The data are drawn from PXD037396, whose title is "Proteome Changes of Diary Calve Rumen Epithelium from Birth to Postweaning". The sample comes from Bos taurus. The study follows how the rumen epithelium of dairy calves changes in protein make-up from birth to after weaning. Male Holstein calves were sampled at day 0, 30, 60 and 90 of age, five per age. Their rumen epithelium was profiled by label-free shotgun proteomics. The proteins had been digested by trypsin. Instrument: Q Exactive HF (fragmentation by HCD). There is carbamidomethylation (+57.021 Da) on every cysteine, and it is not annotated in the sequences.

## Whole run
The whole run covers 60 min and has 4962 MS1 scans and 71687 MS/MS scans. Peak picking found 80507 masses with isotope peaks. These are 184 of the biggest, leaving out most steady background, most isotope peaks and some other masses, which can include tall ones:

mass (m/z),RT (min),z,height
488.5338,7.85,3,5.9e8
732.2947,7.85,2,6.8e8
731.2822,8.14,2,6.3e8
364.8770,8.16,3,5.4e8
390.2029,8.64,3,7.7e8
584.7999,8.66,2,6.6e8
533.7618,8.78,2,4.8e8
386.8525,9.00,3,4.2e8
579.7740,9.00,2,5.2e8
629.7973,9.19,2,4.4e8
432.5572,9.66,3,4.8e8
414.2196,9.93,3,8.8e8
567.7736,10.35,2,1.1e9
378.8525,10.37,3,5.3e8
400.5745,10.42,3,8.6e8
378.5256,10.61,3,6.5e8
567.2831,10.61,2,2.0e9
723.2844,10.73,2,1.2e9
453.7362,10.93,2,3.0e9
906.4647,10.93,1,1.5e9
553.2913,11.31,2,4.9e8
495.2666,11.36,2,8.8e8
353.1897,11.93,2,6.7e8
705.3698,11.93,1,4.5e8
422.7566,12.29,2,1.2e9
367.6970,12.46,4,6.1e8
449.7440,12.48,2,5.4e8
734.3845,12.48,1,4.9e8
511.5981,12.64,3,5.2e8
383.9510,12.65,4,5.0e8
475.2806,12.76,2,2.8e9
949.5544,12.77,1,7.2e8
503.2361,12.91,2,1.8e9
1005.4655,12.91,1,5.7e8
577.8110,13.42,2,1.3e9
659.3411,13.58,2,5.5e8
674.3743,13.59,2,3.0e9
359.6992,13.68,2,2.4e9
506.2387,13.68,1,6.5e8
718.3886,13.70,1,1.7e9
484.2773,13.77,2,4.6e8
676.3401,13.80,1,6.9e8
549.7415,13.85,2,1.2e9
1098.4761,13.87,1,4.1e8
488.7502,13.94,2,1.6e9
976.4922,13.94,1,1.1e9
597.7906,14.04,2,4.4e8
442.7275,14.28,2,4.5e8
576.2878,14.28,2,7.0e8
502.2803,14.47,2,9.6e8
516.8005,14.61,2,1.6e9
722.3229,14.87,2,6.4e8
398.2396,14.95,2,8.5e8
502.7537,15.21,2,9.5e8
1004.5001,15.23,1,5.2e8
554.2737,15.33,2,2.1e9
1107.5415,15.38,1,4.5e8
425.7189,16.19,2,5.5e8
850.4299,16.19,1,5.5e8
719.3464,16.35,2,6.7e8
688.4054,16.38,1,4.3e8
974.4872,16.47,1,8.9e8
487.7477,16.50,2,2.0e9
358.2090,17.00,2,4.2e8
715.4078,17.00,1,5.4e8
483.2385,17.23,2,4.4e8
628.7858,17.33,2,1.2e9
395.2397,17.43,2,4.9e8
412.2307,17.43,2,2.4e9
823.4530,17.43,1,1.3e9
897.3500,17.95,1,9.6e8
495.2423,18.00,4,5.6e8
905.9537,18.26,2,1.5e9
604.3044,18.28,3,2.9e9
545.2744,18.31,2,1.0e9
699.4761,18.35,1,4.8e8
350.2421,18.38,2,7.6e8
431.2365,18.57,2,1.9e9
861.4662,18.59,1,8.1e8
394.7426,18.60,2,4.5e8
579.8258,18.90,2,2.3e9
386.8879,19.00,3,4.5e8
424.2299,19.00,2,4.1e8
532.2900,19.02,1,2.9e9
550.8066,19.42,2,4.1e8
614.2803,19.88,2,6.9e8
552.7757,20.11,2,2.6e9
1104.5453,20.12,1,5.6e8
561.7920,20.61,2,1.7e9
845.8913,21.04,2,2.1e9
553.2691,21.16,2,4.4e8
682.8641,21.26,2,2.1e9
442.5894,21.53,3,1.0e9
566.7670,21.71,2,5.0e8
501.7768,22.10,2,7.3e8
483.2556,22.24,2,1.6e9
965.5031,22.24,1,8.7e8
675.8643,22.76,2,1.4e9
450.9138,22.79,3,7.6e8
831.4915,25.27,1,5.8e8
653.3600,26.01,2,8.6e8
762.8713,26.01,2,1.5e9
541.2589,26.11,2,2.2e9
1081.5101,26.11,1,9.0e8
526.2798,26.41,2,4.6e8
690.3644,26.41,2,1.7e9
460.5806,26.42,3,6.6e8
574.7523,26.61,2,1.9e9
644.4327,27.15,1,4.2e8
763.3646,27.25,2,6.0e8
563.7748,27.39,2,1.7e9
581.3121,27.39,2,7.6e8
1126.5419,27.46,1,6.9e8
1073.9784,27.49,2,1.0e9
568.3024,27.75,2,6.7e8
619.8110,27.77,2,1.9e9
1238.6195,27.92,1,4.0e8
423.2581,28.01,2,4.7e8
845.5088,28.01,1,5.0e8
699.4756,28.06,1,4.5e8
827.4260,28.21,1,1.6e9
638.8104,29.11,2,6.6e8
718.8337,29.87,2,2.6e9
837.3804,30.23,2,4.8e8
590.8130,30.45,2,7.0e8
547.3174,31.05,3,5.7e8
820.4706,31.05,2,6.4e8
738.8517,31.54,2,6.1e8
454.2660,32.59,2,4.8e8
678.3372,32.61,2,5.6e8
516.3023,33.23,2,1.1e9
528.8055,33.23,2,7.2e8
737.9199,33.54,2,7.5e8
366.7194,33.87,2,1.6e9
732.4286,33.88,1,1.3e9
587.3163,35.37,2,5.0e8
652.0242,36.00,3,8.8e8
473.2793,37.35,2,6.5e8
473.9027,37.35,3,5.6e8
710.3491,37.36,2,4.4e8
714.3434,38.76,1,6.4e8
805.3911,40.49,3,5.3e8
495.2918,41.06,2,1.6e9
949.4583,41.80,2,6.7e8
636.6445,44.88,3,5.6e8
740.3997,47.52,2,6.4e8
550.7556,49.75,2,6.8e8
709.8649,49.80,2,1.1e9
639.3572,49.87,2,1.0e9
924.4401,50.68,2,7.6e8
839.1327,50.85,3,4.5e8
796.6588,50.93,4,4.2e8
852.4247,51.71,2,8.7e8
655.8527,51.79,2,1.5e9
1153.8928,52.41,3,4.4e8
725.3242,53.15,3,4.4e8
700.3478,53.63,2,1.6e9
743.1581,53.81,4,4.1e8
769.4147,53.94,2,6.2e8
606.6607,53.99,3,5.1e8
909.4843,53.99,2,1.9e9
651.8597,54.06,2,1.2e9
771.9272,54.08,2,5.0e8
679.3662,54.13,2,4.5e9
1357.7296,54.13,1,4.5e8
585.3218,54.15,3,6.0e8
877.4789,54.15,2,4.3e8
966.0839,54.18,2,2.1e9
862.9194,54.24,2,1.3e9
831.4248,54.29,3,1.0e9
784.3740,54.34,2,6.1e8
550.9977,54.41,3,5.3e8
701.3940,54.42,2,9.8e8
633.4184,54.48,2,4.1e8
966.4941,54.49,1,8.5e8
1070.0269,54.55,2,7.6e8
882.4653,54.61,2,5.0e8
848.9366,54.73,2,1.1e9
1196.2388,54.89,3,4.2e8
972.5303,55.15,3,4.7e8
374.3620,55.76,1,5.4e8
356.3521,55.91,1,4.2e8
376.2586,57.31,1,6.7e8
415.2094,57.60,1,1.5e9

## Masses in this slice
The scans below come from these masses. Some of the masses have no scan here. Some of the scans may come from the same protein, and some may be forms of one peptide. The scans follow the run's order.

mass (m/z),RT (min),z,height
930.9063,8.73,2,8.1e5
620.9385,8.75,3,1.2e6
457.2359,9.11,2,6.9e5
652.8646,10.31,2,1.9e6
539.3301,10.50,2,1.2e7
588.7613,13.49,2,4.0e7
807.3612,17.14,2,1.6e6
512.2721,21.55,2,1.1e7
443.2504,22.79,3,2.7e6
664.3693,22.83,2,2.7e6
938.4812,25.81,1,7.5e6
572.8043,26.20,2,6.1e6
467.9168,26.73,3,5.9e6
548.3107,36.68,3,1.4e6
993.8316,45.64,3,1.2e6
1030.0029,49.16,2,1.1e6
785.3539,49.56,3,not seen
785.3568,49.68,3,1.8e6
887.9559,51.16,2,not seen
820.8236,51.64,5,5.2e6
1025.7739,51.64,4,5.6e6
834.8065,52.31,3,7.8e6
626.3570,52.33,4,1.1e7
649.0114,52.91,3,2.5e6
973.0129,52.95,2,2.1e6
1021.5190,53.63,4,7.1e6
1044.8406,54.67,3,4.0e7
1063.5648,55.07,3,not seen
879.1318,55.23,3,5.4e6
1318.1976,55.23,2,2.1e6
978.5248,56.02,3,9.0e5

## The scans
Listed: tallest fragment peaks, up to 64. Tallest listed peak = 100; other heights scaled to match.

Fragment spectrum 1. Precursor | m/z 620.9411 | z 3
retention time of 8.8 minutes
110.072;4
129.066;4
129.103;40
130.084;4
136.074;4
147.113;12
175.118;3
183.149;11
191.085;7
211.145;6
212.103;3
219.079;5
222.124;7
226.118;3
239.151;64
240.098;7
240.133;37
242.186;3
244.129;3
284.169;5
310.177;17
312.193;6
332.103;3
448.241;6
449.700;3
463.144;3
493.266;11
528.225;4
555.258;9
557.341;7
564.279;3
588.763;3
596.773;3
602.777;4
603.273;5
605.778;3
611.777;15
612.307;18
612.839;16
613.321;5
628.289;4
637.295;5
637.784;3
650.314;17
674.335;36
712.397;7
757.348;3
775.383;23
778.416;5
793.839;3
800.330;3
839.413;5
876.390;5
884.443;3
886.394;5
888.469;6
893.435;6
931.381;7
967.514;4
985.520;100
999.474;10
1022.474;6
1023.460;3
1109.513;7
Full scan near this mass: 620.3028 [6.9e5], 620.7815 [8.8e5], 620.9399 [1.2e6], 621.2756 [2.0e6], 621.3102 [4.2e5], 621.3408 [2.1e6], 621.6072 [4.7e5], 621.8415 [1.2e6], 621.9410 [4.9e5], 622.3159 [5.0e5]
Fragment ions: 147.11 [y1]; 284.17 [y2]; 674.34 [y5]; 876.39 [y7]; 588.76 [y10^2+]; 637.30 [y11^2+]; 129.10 [y1-H2O]; 130.08 [y1-NH3]; 628.29 [y11-H2O^2+]; 793.84 [y14-NH3^2+]; 240.10 [b2-H2O]; 110.07 [Imm-H]
Ranked matches: {"EQQDSPDGKDSFQDHK": "very likely, 90%"}
Probably co-isolated: MSEDKPQDYK (2+), giving 219.08 [b2]; 310.18 [y2]; 650.31 [y5]; 778.42 [y6]; 893.44 [y7]; 931.38 [b8]; 1022.47 [y8]; 1109.51 [y9]

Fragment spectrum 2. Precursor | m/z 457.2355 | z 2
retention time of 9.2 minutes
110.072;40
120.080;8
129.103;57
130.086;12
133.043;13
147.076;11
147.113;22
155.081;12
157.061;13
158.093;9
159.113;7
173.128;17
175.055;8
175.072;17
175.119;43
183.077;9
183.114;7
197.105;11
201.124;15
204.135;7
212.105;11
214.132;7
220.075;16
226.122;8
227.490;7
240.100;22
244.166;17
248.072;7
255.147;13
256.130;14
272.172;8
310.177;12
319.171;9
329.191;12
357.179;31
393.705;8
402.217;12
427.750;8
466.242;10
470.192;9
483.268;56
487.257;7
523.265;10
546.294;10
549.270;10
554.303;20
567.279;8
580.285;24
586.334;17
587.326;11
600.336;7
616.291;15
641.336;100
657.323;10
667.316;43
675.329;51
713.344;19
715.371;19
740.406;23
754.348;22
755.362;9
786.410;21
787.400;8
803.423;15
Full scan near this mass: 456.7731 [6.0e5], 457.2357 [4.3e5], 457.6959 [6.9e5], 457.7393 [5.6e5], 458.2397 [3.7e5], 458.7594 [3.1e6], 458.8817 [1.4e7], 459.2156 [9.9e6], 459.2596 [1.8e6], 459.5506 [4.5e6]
Fragment ions: 147.11 [y1]; 244.17 [y2]; 487.26 [y4]; 616.29 [y5]; 713.34 [y6]; 357.18 [y6^2+]; 201.12 [b2]; 129.10 [y1-H2O]; 130.09 [y1-NH3]; 183.11 [b2-H2O]; 173.13 [a2]
Ranked matches: {"LSPEDQPK": "very likely, 90%"}
Probably co-isolated: CSSGGFGSR (2+), giving 175.12 [y1]; 248.07 [b2]; 319.17 [y3]; 466.24 [y4]; 523.27 [y5]; 580.29 [y6]; 667.32 [y7]; 754.35 [y8]

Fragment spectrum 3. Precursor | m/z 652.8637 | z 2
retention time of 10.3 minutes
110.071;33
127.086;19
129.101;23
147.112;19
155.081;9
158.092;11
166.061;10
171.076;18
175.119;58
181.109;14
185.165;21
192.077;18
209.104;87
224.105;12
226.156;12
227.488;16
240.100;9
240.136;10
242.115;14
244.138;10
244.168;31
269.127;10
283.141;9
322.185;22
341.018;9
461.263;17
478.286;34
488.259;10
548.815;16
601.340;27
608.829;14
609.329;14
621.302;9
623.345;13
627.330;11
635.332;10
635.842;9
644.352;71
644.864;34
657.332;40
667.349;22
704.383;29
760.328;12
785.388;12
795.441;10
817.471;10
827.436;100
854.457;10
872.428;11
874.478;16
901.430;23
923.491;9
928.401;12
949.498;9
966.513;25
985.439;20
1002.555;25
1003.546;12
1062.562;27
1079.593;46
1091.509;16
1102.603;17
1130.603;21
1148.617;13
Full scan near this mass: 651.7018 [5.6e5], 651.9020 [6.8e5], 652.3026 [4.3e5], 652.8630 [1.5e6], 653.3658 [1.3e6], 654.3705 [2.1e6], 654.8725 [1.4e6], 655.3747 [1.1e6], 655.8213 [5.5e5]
Fragment ions: 175.12 [y1]; 488.26 [y4]; 601.34 [y5]; 827.44 [y7]; 548.82 [y9^2+]; 209.10 [b2]; 322.19 [b3]; 478.29 [b4]; 704.38 [b6]; 817.47 [b7]; 874.48 [b8]; 1002.56 [b9]; 1130.60 [b10]; 158.09 [y1-NH3]; 966.51 [y8-NH3]; 1079.59 [y9-NH3]; 608.83 [y10-NH3^2+]; 461.26 [b4-NH3]; 181.11 [a2]; 644.35 [precursor-NH3^2+]; 110.07 [Imm-H]; 609.33 [y10-NH3^2+ iso1]
Ranked matches: {"AHLRPELGQQR": "near certain, 99%"}

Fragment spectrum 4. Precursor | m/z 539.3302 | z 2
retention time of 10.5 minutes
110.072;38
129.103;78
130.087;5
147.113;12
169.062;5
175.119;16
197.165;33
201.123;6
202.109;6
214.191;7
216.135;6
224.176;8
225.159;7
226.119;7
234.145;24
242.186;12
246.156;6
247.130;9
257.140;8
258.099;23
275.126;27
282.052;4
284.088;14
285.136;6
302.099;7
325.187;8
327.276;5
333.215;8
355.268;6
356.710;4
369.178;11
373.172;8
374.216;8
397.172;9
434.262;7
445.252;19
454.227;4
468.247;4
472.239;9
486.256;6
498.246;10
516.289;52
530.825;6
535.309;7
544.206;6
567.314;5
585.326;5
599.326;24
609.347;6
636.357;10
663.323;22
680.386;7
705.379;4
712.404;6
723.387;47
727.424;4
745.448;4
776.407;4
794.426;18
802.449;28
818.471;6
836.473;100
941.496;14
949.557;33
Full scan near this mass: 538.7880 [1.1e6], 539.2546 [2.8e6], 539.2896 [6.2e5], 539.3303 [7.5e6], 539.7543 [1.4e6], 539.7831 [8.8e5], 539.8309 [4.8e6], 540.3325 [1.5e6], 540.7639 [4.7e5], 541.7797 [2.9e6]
Fragment ions: 147.11 [y1]; 723.39 [y6]; 836.47 [y7]; 949.56 [y8]; 242.19 [b2]; 355.27 [b3]; 129.10 [y1-H2O]; 130.09 [y1-NH3]; 374.22 [y3-NH3]; 224.18 [b2-H2O]; 225.16 [b2-NH3]; 214.19 [a2]; 327.28 [a3]
Ranked matches: {"KLIQFGLMK": "likely, 70%"}
Probably co-isolated: HFNAPSHIR (2+), giving 175.12 [y1]; 285.14 [b2]; 609.35 [y5]; 680.39 [y6]; 794.43 [y7]; 941.50 [y8]

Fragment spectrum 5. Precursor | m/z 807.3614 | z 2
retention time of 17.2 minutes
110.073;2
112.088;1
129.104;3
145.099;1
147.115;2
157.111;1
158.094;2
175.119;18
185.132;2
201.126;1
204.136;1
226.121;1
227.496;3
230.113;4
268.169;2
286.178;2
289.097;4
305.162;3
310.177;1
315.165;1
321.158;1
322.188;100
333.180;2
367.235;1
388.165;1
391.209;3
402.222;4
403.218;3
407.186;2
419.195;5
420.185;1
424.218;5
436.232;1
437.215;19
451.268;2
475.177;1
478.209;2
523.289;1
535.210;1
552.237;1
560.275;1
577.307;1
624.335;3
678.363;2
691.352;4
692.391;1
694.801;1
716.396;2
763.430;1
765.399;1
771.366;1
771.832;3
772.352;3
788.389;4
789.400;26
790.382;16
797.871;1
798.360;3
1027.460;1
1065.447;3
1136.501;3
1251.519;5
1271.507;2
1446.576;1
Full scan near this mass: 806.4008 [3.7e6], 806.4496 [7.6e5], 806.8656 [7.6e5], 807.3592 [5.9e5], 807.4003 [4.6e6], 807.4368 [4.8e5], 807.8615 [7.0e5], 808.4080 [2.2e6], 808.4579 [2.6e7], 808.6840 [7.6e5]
Fragment ions: 175.12 [y1]; 577.31 [y5]; 691.35 [y6]; 1065.45 [y10]; 1136.50 [y11]; 1251.52 [y12]; 694.80 [y13^2+]; 771.83 [y15^2+]; 226.12 [b3]; 478.21 [b5]; 158.09 [y1-NH3]; 560.28 [y5-NH3]; 798.36 [precursor-H2O^2+]; 110.07 [Imm-H]; 112.09 [Imm-R-NH3]
Ranked matches: {"APGHDASGDDNPFGTR": "very likely, 90%"}

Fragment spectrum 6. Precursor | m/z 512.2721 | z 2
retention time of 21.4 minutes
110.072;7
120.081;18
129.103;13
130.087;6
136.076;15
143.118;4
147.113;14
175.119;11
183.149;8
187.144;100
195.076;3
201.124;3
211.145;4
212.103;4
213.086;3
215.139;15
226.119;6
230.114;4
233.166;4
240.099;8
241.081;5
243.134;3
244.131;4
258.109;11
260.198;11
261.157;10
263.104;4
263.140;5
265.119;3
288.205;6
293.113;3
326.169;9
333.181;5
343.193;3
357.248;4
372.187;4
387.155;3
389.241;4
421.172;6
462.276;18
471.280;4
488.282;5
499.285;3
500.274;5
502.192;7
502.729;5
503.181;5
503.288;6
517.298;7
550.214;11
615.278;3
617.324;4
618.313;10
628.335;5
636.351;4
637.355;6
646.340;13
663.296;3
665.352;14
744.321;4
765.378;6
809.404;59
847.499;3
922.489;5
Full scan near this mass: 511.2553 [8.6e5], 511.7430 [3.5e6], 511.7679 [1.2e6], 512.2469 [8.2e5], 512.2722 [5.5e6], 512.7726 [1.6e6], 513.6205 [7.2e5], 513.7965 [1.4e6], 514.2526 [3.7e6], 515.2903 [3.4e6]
Fragment ions: 147.11 [y1]; 260.20 [y2]; 389.24 [y3]; 517.30 [y4]; 646.34 [y5]; 809.40 [y6]; 922.49 [y7]; 215.14 [b2]; 129.10 [y1-H2O]; 130.09 [y1-NH3]; 499.29 [y4-H2O]; 500.27 [y4-NH3]; 628.34 [y5-H2O]; 187.14 [a2]; 230.11 [int(EQ-CO)]; 240.10 [int(EQ-H2O)]; 243.13 [int(EL)]; 258.11 [int(EQ)]; 265.12 [int(YE-CO)]; 293.11 [int(YE)]; 421.17 [int(YEQ)]; 550.21 [int(YEQE)]; 136.08 [Imm-Y]
Ranked matches: {"TLYEQELK": "toss-up, 50%", "TIYEQELK": "toss-up, 50%"}
I/L variants: identical fragment masses.

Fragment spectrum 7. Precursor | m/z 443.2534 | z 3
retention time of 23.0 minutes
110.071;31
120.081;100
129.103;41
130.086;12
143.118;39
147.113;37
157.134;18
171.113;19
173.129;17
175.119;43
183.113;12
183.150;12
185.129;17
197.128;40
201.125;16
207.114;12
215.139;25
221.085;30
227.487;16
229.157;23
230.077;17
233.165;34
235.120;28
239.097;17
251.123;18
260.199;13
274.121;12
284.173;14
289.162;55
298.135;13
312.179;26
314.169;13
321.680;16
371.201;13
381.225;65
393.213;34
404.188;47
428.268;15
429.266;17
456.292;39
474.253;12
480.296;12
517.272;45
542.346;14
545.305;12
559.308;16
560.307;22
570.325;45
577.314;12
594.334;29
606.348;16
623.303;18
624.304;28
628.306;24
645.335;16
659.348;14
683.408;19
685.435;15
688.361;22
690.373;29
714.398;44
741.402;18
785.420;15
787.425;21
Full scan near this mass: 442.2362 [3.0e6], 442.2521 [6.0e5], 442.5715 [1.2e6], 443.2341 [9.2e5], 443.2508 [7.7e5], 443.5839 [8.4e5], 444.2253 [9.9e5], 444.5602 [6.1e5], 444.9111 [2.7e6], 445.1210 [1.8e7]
Fragment ions: 175.12 [y1]; 289.16 [y3]; 404.19 [y4]; 517.27 [y5]; 645.34 [y6]; 570.33 [b5]; 683.41 [b6]; 577.31 [b11^2+]; 628.31 [y6-NH3]; 371.20 [y7-NH3^2+]; 120.08 [b2-H2O^2+]; 230.08 [int(DGG)]; 314.17 [int(LEA)]
Ranked matches: {"KQLEALQLDGGR": "very likely, 90%"}

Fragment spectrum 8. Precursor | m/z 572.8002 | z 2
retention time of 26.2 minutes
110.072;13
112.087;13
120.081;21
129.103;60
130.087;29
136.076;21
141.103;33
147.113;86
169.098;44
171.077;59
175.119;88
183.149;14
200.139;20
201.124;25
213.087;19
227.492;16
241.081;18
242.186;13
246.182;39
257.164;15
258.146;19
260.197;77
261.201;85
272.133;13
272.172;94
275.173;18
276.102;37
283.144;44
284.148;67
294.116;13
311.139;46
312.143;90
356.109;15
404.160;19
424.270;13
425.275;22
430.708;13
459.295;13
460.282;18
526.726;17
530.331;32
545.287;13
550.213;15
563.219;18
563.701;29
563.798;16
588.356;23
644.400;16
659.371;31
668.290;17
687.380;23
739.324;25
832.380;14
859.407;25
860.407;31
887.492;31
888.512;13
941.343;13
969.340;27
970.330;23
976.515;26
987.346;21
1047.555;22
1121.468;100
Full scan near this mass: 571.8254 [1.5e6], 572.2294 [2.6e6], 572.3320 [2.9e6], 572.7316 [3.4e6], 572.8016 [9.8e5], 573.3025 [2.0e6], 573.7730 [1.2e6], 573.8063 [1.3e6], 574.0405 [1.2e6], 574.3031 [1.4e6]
Fragment ions: 147.11 [y1]; 275.17 [y2]; 459.30 [y4]; 530.33 [y5]; 659.37 [y6]; 887.49 [y8]; 129.10 [y1-H2O]; 130.09 [y1-NH3]; 257.16 [y2-H2O]; 258.15 [y2-NH3]; 241.08 [b2-NH3]; 356.11 [b3-NH3]; 668.29 [b6-H2O]; 739.32 [b7-H2O]; 563.80 [precursor-H2O^2+]
Ranked matches: {"QEDLEAALQK": "near certain, 99%"}

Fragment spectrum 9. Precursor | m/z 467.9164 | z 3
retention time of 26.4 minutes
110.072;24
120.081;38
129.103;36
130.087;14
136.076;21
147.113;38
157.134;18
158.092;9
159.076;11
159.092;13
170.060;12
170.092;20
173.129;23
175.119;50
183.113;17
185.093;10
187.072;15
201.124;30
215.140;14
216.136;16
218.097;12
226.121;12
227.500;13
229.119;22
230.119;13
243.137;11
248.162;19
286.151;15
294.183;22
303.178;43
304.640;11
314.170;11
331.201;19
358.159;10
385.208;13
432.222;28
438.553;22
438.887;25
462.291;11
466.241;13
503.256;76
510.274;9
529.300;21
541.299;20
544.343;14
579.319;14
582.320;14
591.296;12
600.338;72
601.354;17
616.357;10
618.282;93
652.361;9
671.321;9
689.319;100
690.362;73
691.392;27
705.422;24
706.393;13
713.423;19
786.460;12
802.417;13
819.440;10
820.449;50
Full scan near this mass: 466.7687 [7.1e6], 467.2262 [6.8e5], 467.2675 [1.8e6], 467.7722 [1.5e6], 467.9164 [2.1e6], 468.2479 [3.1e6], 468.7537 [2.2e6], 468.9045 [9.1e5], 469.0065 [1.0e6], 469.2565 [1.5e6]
Fragment ions: 175.12 [y1]; 303.18 [y2]; 432.22 [y3]; 503.26 [y4]; 618.28 [y5]; 689.32 [y6]; 802.42 [y7]; 216.14 [b2]; 529.30 [b5]; 600.34 [b6]; 713.42 [b7]; 158.09 [y1-NH3]; 286.15 [y2-NH3]; 671.32 [y6-H2O]; 582.32 [b6-H2O]; 314.17 [int(LEA)]; 385.21 [int(LEAA)]
Ranked matches: {"SKLEAAIADAEQR": "near certain, 99%"}

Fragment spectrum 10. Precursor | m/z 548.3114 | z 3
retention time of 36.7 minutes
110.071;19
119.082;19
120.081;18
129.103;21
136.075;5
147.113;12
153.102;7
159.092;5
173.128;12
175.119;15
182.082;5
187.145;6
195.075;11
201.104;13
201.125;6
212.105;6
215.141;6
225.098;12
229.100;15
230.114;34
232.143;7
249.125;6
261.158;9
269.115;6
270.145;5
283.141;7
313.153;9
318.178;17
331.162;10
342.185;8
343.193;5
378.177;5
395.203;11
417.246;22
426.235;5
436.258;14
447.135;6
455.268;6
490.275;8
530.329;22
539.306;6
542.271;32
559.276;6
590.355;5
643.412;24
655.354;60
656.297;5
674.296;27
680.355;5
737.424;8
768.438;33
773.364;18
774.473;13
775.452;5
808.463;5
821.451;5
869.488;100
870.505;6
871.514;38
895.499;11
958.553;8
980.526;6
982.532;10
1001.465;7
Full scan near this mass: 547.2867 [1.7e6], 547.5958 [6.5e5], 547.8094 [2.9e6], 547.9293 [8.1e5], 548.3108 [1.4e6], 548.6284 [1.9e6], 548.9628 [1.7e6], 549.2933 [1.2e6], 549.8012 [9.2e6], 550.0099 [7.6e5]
Fragment ions: none made
Ranked matches: unidentified

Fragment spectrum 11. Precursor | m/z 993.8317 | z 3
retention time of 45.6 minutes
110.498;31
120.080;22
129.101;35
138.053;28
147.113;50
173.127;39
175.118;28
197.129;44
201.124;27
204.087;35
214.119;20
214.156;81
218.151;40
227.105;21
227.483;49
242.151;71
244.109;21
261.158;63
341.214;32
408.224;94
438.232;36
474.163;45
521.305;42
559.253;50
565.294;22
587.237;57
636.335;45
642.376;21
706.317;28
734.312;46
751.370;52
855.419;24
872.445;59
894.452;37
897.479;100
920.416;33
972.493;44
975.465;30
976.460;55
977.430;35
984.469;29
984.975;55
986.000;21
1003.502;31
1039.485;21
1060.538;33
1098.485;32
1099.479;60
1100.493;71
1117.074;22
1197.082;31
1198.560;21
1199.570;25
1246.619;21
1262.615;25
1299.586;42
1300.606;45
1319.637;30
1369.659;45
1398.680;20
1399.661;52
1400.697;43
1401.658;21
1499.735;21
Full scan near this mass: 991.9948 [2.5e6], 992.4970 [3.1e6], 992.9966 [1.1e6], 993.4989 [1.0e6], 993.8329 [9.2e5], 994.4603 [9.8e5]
Fragment ions: 147.11 [y1]; 218.15 [y2]; 897.48 [y15^2+]; 1003.50 [y17^2+]; 1060.54 [y18^2+]; 1117.07 [y19^2+]; 1197.08 [y20^2+]; 1262.62 [y21^2+]; 1319.64 [y22^2+]; 242.15 [b2]; 341.21 [b3]; 129.10 [y1-H2O]; 201.12 [y2-NH3]; 438.23 [b4-NH3]; 214.16 [a2]
Ranked matches: {"QLVNMCINPDPEKRPDITYVYDVAK picked at isotope +1": "very likely, 90%"}

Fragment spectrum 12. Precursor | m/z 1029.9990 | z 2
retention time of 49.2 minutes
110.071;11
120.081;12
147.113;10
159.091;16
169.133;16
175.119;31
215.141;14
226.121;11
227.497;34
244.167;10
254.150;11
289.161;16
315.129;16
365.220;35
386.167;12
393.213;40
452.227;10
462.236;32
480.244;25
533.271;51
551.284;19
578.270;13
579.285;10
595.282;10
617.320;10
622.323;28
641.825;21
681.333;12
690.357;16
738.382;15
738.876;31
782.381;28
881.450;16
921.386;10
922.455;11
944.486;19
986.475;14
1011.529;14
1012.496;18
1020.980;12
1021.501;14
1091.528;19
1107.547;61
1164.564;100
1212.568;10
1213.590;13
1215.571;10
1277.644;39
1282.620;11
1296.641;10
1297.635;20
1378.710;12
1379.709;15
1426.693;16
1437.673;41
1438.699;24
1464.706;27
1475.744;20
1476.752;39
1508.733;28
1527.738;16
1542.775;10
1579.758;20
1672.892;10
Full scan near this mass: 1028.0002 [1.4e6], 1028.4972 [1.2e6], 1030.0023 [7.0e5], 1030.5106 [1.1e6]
Fragment ions: 175.12 [y1]; 289.16 [y3]; 452.23 [y4]; 681.33 [y6]; 782.38 [y7]; 881.45 [y8]; 1107.55 [y10]; 1164.56 [y11]; 1437.67 [y13]; 1508.73 [y14]; 1579.76 [y15]; 393.21 [b4]; 480.24 [b5]; 551.28 [b6]; 622.32 [b7]; 462.24 [b5-H2O]; 533.27 [b6-H2O]; 365.22 [a4]; 1021.50 [precursor-NH3^2+]
Ranked matches: {"[-17.0265]-QPALSAACLGPEVTTQYGGR": "near certain, 99%"}

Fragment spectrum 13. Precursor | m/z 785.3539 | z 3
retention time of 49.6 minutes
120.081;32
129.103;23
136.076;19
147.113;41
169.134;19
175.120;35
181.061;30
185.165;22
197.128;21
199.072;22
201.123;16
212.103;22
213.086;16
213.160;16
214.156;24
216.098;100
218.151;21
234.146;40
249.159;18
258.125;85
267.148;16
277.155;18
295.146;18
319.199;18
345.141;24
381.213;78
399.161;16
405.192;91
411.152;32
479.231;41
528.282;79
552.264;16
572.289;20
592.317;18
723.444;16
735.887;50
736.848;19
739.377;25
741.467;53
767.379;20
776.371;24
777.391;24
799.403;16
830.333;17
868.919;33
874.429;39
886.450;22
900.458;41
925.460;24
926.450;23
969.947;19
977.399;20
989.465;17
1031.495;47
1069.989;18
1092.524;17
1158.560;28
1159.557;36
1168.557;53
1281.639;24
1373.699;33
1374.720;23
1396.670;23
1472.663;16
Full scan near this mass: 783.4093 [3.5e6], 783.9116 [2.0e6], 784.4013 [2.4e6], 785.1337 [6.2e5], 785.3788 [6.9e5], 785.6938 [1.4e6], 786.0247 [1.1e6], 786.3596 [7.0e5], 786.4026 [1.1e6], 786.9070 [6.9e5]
Fragment ions: 175.12 [y1]; 572.29 [y4]; 799.40 [y6]; 900.46 [y7]; 1031.50 [y8]; 1168.56 [y9]; 1281.64 [y10]; 1396.67 [y11]; 868.92 [y14^2+]; 969.95 [y16^2+]; 1069.99 [y18^2+]; 216.10 [b2]; 345.14 [b3]; 199.07 [b2-NH3]; 120.08 [Imm-F]; 136.08 [Imm-Y]
Ranked matches: {"SQEASDGPWDLHMTQVSYFR": "near certain, 99%"}

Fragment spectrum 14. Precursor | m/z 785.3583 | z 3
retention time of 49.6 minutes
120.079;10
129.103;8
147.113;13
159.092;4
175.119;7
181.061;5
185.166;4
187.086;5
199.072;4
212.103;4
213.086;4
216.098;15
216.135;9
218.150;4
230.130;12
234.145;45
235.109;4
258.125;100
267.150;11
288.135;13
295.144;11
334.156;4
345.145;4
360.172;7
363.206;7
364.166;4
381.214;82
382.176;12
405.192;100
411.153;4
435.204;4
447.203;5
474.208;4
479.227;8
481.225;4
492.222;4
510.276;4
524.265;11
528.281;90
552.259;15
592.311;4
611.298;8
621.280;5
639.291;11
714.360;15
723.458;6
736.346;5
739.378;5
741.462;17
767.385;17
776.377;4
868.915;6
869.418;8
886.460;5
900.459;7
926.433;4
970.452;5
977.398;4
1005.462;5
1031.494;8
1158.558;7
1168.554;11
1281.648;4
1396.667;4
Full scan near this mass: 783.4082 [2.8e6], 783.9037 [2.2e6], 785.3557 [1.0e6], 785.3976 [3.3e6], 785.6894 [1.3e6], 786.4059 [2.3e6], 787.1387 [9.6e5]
Same precursor as scan 13 and at about the same time. Shared peaks include scan 13's b3, y1, y7, y8, y9, y10, y11 and y14^2+.
Fragment ions: 175.12 [y1]; 900.46 [y7]; 1031.49 [y8]; 1168.55 [y9]; 1281.65 [y10]; 1396.67 [y11]; 868.92 [y14^2+]; 926.43 [y15^2+]; 1005.46 [y17^2+]; 216.10 [b2]; 345.15 [b3]; 199.07 [b2-NH3]; 120.08 [Imm-F]; 159.09 [Imm-W]; 869.42 [y14^2+ iso1]
Ranked matches: {"SQEASDGPWDLHMTQVSYFR": "very likely, 90%"}

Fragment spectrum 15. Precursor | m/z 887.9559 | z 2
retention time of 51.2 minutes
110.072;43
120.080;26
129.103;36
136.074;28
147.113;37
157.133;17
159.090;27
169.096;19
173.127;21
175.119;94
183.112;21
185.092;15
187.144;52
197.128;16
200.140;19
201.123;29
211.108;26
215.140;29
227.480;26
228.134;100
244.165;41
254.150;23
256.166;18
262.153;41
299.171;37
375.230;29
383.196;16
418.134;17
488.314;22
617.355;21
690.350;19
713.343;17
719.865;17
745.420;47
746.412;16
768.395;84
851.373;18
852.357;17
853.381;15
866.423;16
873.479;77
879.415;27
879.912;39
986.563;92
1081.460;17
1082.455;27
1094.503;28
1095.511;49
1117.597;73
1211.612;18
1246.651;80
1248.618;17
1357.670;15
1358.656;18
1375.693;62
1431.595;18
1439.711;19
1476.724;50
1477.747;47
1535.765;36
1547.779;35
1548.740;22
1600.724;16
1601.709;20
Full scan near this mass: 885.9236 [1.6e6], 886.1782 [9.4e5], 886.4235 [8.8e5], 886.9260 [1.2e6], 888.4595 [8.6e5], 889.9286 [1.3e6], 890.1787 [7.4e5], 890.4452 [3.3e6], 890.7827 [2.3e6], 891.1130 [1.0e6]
Fragment ions: 175.12 [y1]; 262.15 [y2]; 375.23 [y3]; 488.31 [y4]; 617.36 [y5]; 745.42 [y6]; 873.48 [y7]; 986.56 [y8]; 1117.60 [y9]; 1246.65 [y10]; 1375.69 [y11]; 1476.72 [y12]; 1547.78 [y13]; 228.13 [b2]; 299.17 [b3]; 1357.67 [y11-H2O]; 1358.66 [y11-NH3]; 211.11 [b2-NH3]; 383.20 [b4-NH3]; 200.14 [a2]; 173.13 [int(LS-CO)]; 183.11 [int(LS-H2O)]; 201.12 [int(LS)]
Ranked matches: {"LNATEEMLQQELLSR": "near certain, 99%"}

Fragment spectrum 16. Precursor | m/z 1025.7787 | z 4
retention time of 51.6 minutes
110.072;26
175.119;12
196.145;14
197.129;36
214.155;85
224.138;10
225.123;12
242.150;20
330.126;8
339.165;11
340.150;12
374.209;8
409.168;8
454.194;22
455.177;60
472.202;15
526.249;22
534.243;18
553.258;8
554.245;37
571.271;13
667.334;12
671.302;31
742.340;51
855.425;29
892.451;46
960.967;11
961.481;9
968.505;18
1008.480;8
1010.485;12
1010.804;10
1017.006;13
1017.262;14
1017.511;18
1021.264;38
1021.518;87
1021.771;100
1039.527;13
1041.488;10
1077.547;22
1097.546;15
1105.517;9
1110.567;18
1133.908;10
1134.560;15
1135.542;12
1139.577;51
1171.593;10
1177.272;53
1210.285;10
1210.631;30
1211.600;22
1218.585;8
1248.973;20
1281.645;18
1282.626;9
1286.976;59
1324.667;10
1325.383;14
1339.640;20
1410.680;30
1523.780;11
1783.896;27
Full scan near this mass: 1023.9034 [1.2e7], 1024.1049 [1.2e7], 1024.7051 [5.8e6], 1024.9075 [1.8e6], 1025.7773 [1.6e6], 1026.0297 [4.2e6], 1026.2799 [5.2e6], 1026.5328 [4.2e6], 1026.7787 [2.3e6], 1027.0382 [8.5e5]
Fragment ions: 175.12 [y1]; 374.21 [y3]; 534.24 [y4]; 671.30 [y5]; 742.34 [y6]; 855.43 [y7]; 968.51 [y8]; 1097.55 [y9]; 1211.60 [y10]; 1339.64 [y11]; 1410.68 [y12]; 1523.78 [y13]; 1783.90 [y15]; 892.45 [y15^2+]; 960.97 [y16^2+]; 1105.52 [y18^2+]; 1077.55 [y28^3+]; 1110.57 [y29^3+]; 1139.58 [y30^3+]; 1177.27 [y31^3+]; 1210.29 [y32^3+]; 1286.98 [y34^3+]; 1324.67 [y35^3+]; 242.15 [b2]; 472.20 [b4]; 571.27 [b5]; 224.14 [b2-H2O]; 225.12 [b2-NH3]; 339.17 [b3-H2O]; 340.15 [b3-NH3]; 454.19 [b4-H2O]; 455.18 [b4-NH3]; 553.26 [b5-H2O]; 554.25 [b5-NH3]; 667.33 [b6-NH3]; 214.16 [a2]; 1021.26 [precursor-H2O^4+]; 1021.52 [precursor-NH3^4+]; 330.13 [int(DDV)]; 110.07 [Imm-H]; 1021.77 [precursor-NH3^4+ iso1]
Ranked matches: {"QIDDVLSVASVRPAVLQVECHPYLAQNELIAHCQAR": "near certain, 99%"}

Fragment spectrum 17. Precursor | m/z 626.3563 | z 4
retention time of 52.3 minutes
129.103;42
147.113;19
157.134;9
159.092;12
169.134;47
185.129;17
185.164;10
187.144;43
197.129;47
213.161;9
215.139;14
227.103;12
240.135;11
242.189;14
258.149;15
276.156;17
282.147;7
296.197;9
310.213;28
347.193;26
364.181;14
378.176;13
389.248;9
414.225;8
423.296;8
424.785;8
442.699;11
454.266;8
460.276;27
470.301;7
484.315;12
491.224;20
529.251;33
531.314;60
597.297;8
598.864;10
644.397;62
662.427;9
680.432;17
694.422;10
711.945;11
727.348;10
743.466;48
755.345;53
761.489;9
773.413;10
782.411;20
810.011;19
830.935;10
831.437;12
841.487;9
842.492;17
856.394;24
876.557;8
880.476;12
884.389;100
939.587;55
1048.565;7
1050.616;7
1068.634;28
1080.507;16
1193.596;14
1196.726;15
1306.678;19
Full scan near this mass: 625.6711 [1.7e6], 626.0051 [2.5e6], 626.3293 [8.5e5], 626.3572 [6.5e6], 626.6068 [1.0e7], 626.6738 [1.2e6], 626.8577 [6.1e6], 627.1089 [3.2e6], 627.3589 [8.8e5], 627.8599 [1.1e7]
Fragment ions: 147.11 [y1]; 276.16 [y2]; 347.19 [y3]; 460.28 [y4]; 531.31 [y5]; 644.40 [y6]; 743.47 [y7]; 939.59 [y9]; 470.30 [y9^2+]; 1068.63 [y10]; 1196.73 [y11]; 598.86 [y11^2+]; 711.95 [y13^2+]; 761.49 [y14^2+]; 810.01 [y15^2+]; 414.23 [b3]; 529.25 [b4]; 755.35 [b6]; 378.18 [b6^2+]; 884.39 [b7]; 442.70 [b7^2+]; 491.22 [b8^2+]; 1080.51 [b9]; 1193.60 [b10]; 597.30 [b10^2+]; 1306.68 [b11]; 782.41 [b13^2+]; 830.94 [b14^2+]; 880.48 [b15^2+]; 129.10 [y1-H2O]; 1050.62 [y10-H2O]; 773.41 [b13-H2O^2+]; 727.35 [a6]; 856.39 [a7]; 157.13 [int(LA-CO)]; 169.13 [int(PV-CO)]; 185.13 [int(LA)]; 185.16 [int(VL-CO)]; 197.13 [int(PV)]; 213.16 [int(VL)]; 227.10 [int(PE)]; 242.19 [int(LK)]; 296.20 [int(PVV)]; 310.21 [int(PVL)]; 423.30 [int(PVLL)]; 454.27 [int(KEPV)]; 484.32 [int(LLKE)]; 680.43 [int(PVLLKE)]; 159.09 [Imm-W]; 831.44 [b14^2+ iso1]
Ranked matches: {"AWRDPEEPVLLKEPVVLALAEK": "near certain, 99%"}

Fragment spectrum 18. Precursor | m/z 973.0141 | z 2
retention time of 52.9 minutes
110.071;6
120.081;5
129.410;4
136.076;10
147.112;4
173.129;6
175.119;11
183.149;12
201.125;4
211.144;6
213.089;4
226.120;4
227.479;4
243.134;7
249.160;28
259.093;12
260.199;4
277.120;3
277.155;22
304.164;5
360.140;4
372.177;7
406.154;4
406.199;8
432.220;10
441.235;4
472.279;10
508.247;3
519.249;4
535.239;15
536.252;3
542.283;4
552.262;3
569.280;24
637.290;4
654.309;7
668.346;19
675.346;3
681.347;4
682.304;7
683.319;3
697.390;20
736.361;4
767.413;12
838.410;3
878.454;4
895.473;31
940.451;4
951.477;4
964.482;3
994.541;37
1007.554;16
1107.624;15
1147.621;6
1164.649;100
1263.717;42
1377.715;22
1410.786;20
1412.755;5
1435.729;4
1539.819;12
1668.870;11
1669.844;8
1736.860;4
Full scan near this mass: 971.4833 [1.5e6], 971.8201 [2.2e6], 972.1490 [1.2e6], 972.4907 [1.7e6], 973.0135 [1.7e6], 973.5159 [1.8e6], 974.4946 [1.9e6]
Fragment ions: 175.12 [y1]; 304.16 [y2]; 432.22 [y3]; 569.28 [y4]; 668.35 [y5]; 767.41 [y6]; 895.47 [y7]; 994.54 [y8]; 1107.62 [y9]; 1164.65 [y10]; 1263.72 [y11]; 1410.79 [y12]; 1539.82 [y13]; 1668.87 [y14]; 277.16 [b2]; 406.20 [b3]; 535.24 [b4]; 682.30 [b5]; 951.48 [b8]; 878.45 [y7-NH3]; 1147.62 [y10-NH3]; 697.39 [y12-NH3^2+]; 249.16 [a2]; 654.31 [a5]; 243.13 [int(LE)]; 259.09 [int(EE)]; 277.12 [int(EF)]; 372.18 [int(LEE)]; 519.25 [int(LEEF)]; 110.07 [Imm-H]; 120.08 [Imm-F]; 136.08 [Imm-Y]
Ranked matches: {"YLEEFVGLVQVVHQER": "near certain, 99%"}

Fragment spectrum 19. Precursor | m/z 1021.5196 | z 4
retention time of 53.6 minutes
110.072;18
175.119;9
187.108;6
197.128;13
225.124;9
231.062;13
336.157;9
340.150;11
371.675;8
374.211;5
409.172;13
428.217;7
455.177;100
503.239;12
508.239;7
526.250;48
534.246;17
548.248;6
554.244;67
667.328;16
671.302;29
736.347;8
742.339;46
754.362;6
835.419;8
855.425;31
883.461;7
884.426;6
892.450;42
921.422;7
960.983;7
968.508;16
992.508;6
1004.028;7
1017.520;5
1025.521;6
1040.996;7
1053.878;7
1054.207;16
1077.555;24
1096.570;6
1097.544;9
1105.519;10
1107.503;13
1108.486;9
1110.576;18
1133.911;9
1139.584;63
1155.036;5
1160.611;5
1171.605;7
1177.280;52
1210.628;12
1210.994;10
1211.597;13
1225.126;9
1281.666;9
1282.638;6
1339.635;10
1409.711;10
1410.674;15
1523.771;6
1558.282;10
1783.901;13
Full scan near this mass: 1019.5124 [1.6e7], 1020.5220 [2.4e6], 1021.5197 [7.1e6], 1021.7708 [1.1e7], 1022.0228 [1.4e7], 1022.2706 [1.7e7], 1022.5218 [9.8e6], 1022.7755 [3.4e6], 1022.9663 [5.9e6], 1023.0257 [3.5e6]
Relative to scan 16, the neutral mass is about 17.04 Da lighter. Recurring here: that scan's y13, y15, y15^2+, y16^2+, y18^2+, y28^3+, y30^3+ and y31^3+. Shifted by that mass: scan 16's b4 to 455.18, b5 to 554.24.
Fragment ions: 175.12 [y1]; 374.21 [y3]; 534.25 [y4]; 671.30 [y5]; 336.16 [y5^2+]; 742.34 [y6]; 371.68 [y6^2+]; 855.43 [y7]; 428.22 [y7^2+]; 968.51 [y8]; 1097.54 [y9]; 1211.60 [y10]; 1339.64 [y11]; 1410.67 [y12]; 1523.77 [y13]; 1783.90 [y15]; 892.45 [y15^2+]; 960.98 [y16^2+]; 1041.00 [y17^2+]; 1105.52 [y18^2+]; 1155.04 [y19^2+]; 1053.88 [y27^3+]; 1077.56 [y28^3+]; 1139.58 [y30^3+]; 1177.28 [y31^3+]; 225.12 [b2]; 340.15 [b3]; 455.18 [b4]; 554.24 [b5]; 667.33 [b6]; 754.36 [b7]; 1110.58 [b11]; 1558.28 [b28^2+]; 736.35 [b7-H2O]; 835.42 [b8-H2O]; 197.13 [a2]; 526.25 [a5]; 187.11 [int(SV)]; 231.06 [int(DD)]; 110.07 [Imm-H]; 1054.21 [y27^3+ iso1]
Ranked matches: {"[-17.0265]-QIDDVLSVASVRPAVLQVECHPYLAQNELIAHCQAR": "near certain, 99%"}

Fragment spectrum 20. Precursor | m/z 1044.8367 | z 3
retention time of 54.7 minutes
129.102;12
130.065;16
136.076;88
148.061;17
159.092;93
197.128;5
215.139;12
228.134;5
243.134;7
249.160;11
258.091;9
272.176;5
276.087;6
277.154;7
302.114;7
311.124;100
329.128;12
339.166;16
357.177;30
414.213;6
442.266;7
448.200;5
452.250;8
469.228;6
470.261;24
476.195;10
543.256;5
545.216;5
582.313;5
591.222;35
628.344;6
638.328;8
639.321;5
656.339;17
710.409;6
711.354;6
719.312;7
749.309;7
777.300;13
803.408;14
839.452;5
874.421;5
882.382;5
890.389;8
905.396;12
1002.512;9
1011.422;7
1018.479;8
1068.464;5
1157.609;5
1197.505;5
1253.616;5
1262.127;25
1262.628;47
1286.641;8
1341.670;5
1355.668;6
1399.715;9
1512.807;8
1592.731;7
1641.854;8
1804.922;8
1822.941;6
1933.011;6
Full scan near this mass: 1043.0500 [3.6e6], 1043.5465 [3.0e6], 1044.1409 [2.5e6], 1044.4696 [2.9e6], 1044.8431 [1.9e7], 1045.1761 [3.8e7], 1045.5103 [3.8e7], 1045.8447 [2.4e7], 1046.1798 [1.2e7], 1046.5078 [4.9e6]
Fragment ions: 148.06 [y1]; 311.12 [y2]; 243.13 [b2]; 357.18 [b3]; 470.26 [b4]; 656.34 [b5]; 803.41 [b6]; 1157.61 [b9]; 1286.64 [b10]; 1399.72 [b11]; 1512.81 [b12]; 1641.85 [b13]; 1804.92 [b14]; 1933.01 [b15]; 1262.13 [b20^2+]; 339.17 [b3-H2O]; 452.25 [b4-H2O]; 638.33 [b5-H2O]; 215.14 [a2]; 442.27 [a4]; 628.34 [a5]; 228.13 [int(IN)]; 249.16 [int(IY-CO)]; 258.09 [int(PC)]; 277.15 [int(IY)]; 302.11 [int(DW)]; 329.13 [int(PCA)]; 414.21 [int(NLW)]; 469.23 [int(PEEL)]; 476.20 [int(PCAF)]; 582.31 [int(PEELI)]; 591.22 [int(PCAFD)]; 711.35 [int(PEELIE)]; 777.30 [int(PCAFDW)]; 136.08 [Imm-Y]; 159.09 [Imm-W]; 1262.63 [b20^2+ iso1]
Ranked matches: {"EINLWFKPEELIEYKPCAFDWIYE": "near certain, 99%"}

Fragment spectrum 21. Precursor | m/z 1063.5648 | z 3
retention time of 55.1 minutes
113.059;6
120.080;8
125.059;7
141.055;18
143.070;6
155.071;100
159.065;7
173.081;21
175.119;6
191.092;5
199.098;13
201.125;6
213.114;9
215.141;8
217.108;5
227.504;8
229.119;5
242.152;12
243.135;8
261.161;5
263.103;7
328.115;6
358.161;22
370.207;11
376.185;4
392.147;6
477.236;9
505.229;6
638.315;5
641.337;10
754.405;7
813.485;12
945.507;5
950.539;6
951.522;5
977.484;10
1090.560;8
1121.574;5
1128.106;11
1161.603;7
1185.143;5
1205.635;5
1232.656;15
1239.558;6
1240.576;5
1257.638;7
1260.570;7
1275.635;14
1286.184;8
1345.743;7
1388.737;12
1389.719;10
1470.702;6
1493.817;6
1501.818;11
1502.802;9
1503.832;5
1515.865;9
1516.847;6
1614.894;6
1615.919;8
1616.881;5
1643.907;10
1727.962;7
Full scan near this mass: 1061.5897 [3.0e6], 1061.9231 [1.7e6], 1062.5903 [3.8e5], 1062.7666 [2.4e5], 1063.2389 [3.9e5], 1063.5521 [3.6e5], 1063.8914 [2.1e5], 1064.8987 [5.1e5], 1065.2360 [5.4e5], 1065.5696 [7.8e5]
Fragment ions: 175.12 [y1]; 977.48 [y7]; 1090.56 [y8]; 1161.60 [y9]; 1275.64 [y10]; 638.32 [y10^2+]; 1388.74 [y11]; 1501.82 [y12]; 1614.89 [y13]; 1727.96 [y14]; 1128.11 [y19^2+]; 243.14 [b2]; 358.16 [b3]; 505.23 [b4]; 1260.57 [b11]; 215.14 [a2]; 477.24 [a4]; 328.12 [int(PDD)]; 376.19 [int(DFL)]; 392.15 [int(EDF)]; 120.08 [Imm-F]
Ranked matches: {"IEDFLSDLPDDTVLLLLNAIHFQGFWR picked at isotope +1": "near certain, 99%"}

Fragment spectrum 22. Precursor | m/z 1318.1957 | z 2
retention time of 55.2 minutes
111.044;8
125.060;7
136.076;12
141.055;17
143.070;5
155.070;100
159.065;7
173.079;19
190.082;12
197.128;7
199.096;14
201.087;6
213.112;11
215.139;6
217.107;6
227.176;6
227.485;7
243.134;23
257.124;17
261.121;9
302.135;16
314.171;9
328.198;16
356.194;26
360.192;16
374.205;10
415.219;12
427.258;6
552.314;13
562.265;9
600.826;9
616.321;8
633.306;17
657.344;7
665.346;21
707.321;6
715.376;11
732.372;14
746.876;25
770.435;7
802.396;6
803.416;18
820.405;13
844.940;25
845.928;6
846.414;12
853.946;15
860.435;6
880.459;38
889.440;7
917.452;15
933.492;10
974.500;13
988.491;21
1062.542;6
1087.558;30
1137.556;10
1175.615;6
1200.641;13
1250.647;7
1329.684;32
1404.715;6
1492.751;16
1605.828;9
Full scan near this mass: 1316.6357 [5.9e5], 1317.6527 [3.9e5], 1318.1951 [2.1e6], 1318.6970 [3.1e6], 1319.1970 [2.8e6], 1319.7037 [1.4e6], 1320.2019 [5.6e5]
Fragment ions: 190.08 [y2]; 261.12 [y3]; 374.21 [y4]; 616.32 [y6]; 356.19 [b5]; 552.31 [b7]; 715.38 [b8]; 846.41 [b9]; 917.45 [b10]; 988.49 [b11]; 1087.56 [b12]; 1200.64 [b13]; 1329.68 [b14]; 1492.75 [b15]; 1605.83 [b16]; 328.20 [a5]; 257.12 [int(GAGA)]; 302.14 [int(TAE)]; 314.17 [int(AEI)]; 360.19 [int(PVY)]; 415.22 [int(LTAE)]; 427.26 [int(AEIL)]; 562.27 [int(PVYMA)]; 633.31 [int(PVYMAA)]; 136.08 [Imm-Y]
Ranked matches: {"VGAGAPVYMAAVLEYLTAEILELAGN": "near certain, 99%"}

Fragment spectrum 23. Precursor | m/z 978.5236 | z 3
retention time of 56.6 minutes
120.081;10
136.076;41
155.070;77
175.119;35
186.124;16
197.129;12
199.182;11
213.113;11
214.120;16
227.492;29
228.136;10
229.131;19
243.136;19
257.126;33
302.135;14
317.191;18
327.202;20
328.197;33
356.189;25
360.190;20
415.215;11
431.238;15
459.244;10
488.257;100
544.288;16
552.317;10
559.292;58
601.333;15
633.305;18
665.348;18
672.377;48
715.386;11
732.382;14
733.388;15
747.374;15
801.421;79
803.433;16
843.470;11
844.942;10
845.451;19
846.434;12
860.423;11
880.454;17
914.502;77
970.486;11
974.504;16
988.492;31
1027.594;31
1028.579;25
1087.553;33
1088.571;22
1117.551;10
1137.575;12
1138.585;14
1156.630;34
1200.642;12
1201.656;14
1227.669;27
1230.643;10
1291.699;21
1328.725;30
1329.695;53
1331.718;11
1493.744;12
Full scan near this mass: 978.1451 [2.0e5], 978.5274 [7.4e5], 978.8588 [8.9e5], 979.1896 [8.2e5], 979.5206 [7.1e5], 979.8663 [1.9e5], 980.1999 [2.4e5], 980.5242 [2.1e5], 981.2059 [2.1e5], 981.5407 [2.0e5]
Against scan 22, the neutral mass is about 298.17 Da heavier. Shared peaks include that scan's b5, b7, b8, b11, b12, b13 and b14. Moved by the same mass: scan 22's y2 to 488.26 (y5 here), y3 to 559.29 (y6 here), y4 to 672.38 (y7 here), y6 to 914.50 (y9 here).
Fragment ions: 175.12 [y1]; 317.19 [y3]; 431.24 [y4]; 488.26 [y5]; 559.29 [y6]; 672.38 [y7]; 801.42 [y8]; 914.50 [y9]; 1027.59 [y10]; 1156.63 [y11]; 1227.67 [y12]; 1328.73 [y13]; 228.14 [b3]; 356.19 [b5]; 552.32 [b7]; 715.39 [b8]; 846.43 [b9]; 988.49 [b11]; 1087.55 [b12]; 1200.64 [b13]; 1329.70 [b14]; 229.13 [y2-NH3]; 970.49 [b11-H2O]; 328.20 [a5]; 197.13 [int(PV)]; 243.14 [int(LE)]; 257.13 [int(NAA)]; 302.14 [int(TAE)]; 360.19 [int(PVY)]; 633.31 [int(PVYMAA)]; 136.08 [Imm-Y]
Ranked matches: {"VGAGAPVYMAAVLEYLTAEILELAGNAAR": "near certain, 99%"}

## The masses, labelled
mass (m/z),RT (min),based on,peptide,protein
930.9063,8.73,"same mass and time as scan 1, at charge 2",EQQDSPDGKDSFQDHK,SERPINF2
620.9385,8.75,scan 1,EQQDSPDGKDSFQDHK,SERPINF2
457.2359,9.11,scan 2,LSPEDQPK,RAB7B
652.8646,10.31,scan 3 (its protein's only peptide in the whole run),AHLRPELGQQR,CYSRT1 (rests on one peptide)
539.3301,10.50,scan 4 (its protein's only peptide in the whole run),KLIQFGLMK (uncertain),"NPRL2, if the peptide is right (rests on one peptide)"
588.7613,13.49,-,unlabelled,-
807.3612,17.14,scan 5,APGHDASGDDNPFGTR,PPFIBP1
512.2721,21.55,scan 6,TLYEQELK (I or L uncertain),KRT7 (or a close relative)
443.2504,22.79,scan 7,KQLEALQLDGGR,KRT7 (or a close relative)
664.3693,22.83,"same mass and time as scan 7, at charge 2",KQLEALQLDGGR,KRT7 (or a close relative)
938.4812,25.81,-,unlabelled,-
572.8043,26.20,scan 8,QEDLEAALQK,KRT7 (or a close relative)
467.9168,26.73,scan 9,SKLEAAIADAEQR,KRT7 (or a close relative)
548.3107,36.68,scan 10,unlabelled,-
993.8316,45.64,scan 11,QLVNMCINPDPEKRPDITYVYDVAK picked at isotope +1,NEK7
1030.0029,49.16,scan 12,[-17.0265]-QPALSAACLGPEVTTQYGGR,APEH
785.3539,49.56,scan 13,SQEASDGPWDLHMTQVSYFR,PROCR
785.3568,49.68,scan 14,SQEASDGPWDLHMTQVSYFR,PROCR
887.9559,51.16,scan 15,LNATEEMLQQELLSR,PPFIBP1
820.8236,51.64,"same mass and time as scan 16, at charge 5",QIDDVLSVASVRPAVLQVECHPYLAQNELIAHCQAR,AKR1A1
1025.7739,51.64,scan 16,QIDDVLSVASVRPAVLQVECHPYLAQNELIAHCQAR,AKR1A1
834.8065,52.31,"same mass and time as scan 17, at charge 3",AWRDPEEPVLLKEPVVLALAEK,AKR1A1
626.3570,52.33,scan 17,AWRDPEEPVLLKEPVVLALAEK,AKR1A1
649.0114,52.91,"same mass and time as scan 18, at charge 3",YLEEFVGLVQVVHQER,PROCR
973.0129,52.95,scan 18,YLEEFVGLVQVVHQER,PROCR
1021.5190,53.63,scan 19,[-17.0265]-QIDDVLSVASVRPAVLQVECHPYLAQNELIAHCQAR,AKR1A1
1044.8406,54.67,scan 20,EINLWFKPEELIEYKPCAFDWIYE,NME2
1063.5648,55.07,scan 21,IEDFLSDLPDDTVLLLLNAIHFQGFWR picked at isotope +1,SERPINF2
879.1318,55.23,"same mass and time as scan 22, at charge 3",VGAGAPVYMAAVLEYLTAEILELAGN,H2AC20
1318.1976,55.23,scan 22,VGAGAPVYMAAVLEYLTAEILELAGN,H2AC20
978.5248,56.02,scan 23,VGAGAPVYMAAVLEYLTAEILELAGNAAR,H2AC20

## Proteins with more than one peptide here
- Scans 1 and 21: 2 peptides of Alpha-2-antiplasmin (SERPINF2, P28800). These scans cover residues 217-243 and 447-462 of its 492 residues.
- Scans 5 and 15: 2 peptides of PPFIA binding protein 1 (PPFIBP1, F1MQQ8). These scans cover residues 148-162 and 501-516 of its 1008 residues.
- Scans 6, 7, 8 and 9: 4 peptides of Keratin, type II cytoskeletal 7 (KRT7, Q29S21). These scans cover residues 151-162, 228-235, 331-343 and 355-364 of its 466 residues.
- Scans 13, 14 and 18: 2 peptides of Endothelial protein C receptor (PROCR, Q28105). These scans cover residues 20-39 and 91-106 of its 241 residues.
- Scans 16, 17 and 19: 2 peptides of Aldo-keto reductase family 1 member A1 (AKR1A1, Q3ZCJ2). These scans cover residues 168-203 and 219-240 of its 325 residues.
- Scans 22 and 23: 2 peptides of Histone H2A type 2-C (H2AC20, A1A4R1). These scans cover residues 44-72 of its 129 residues.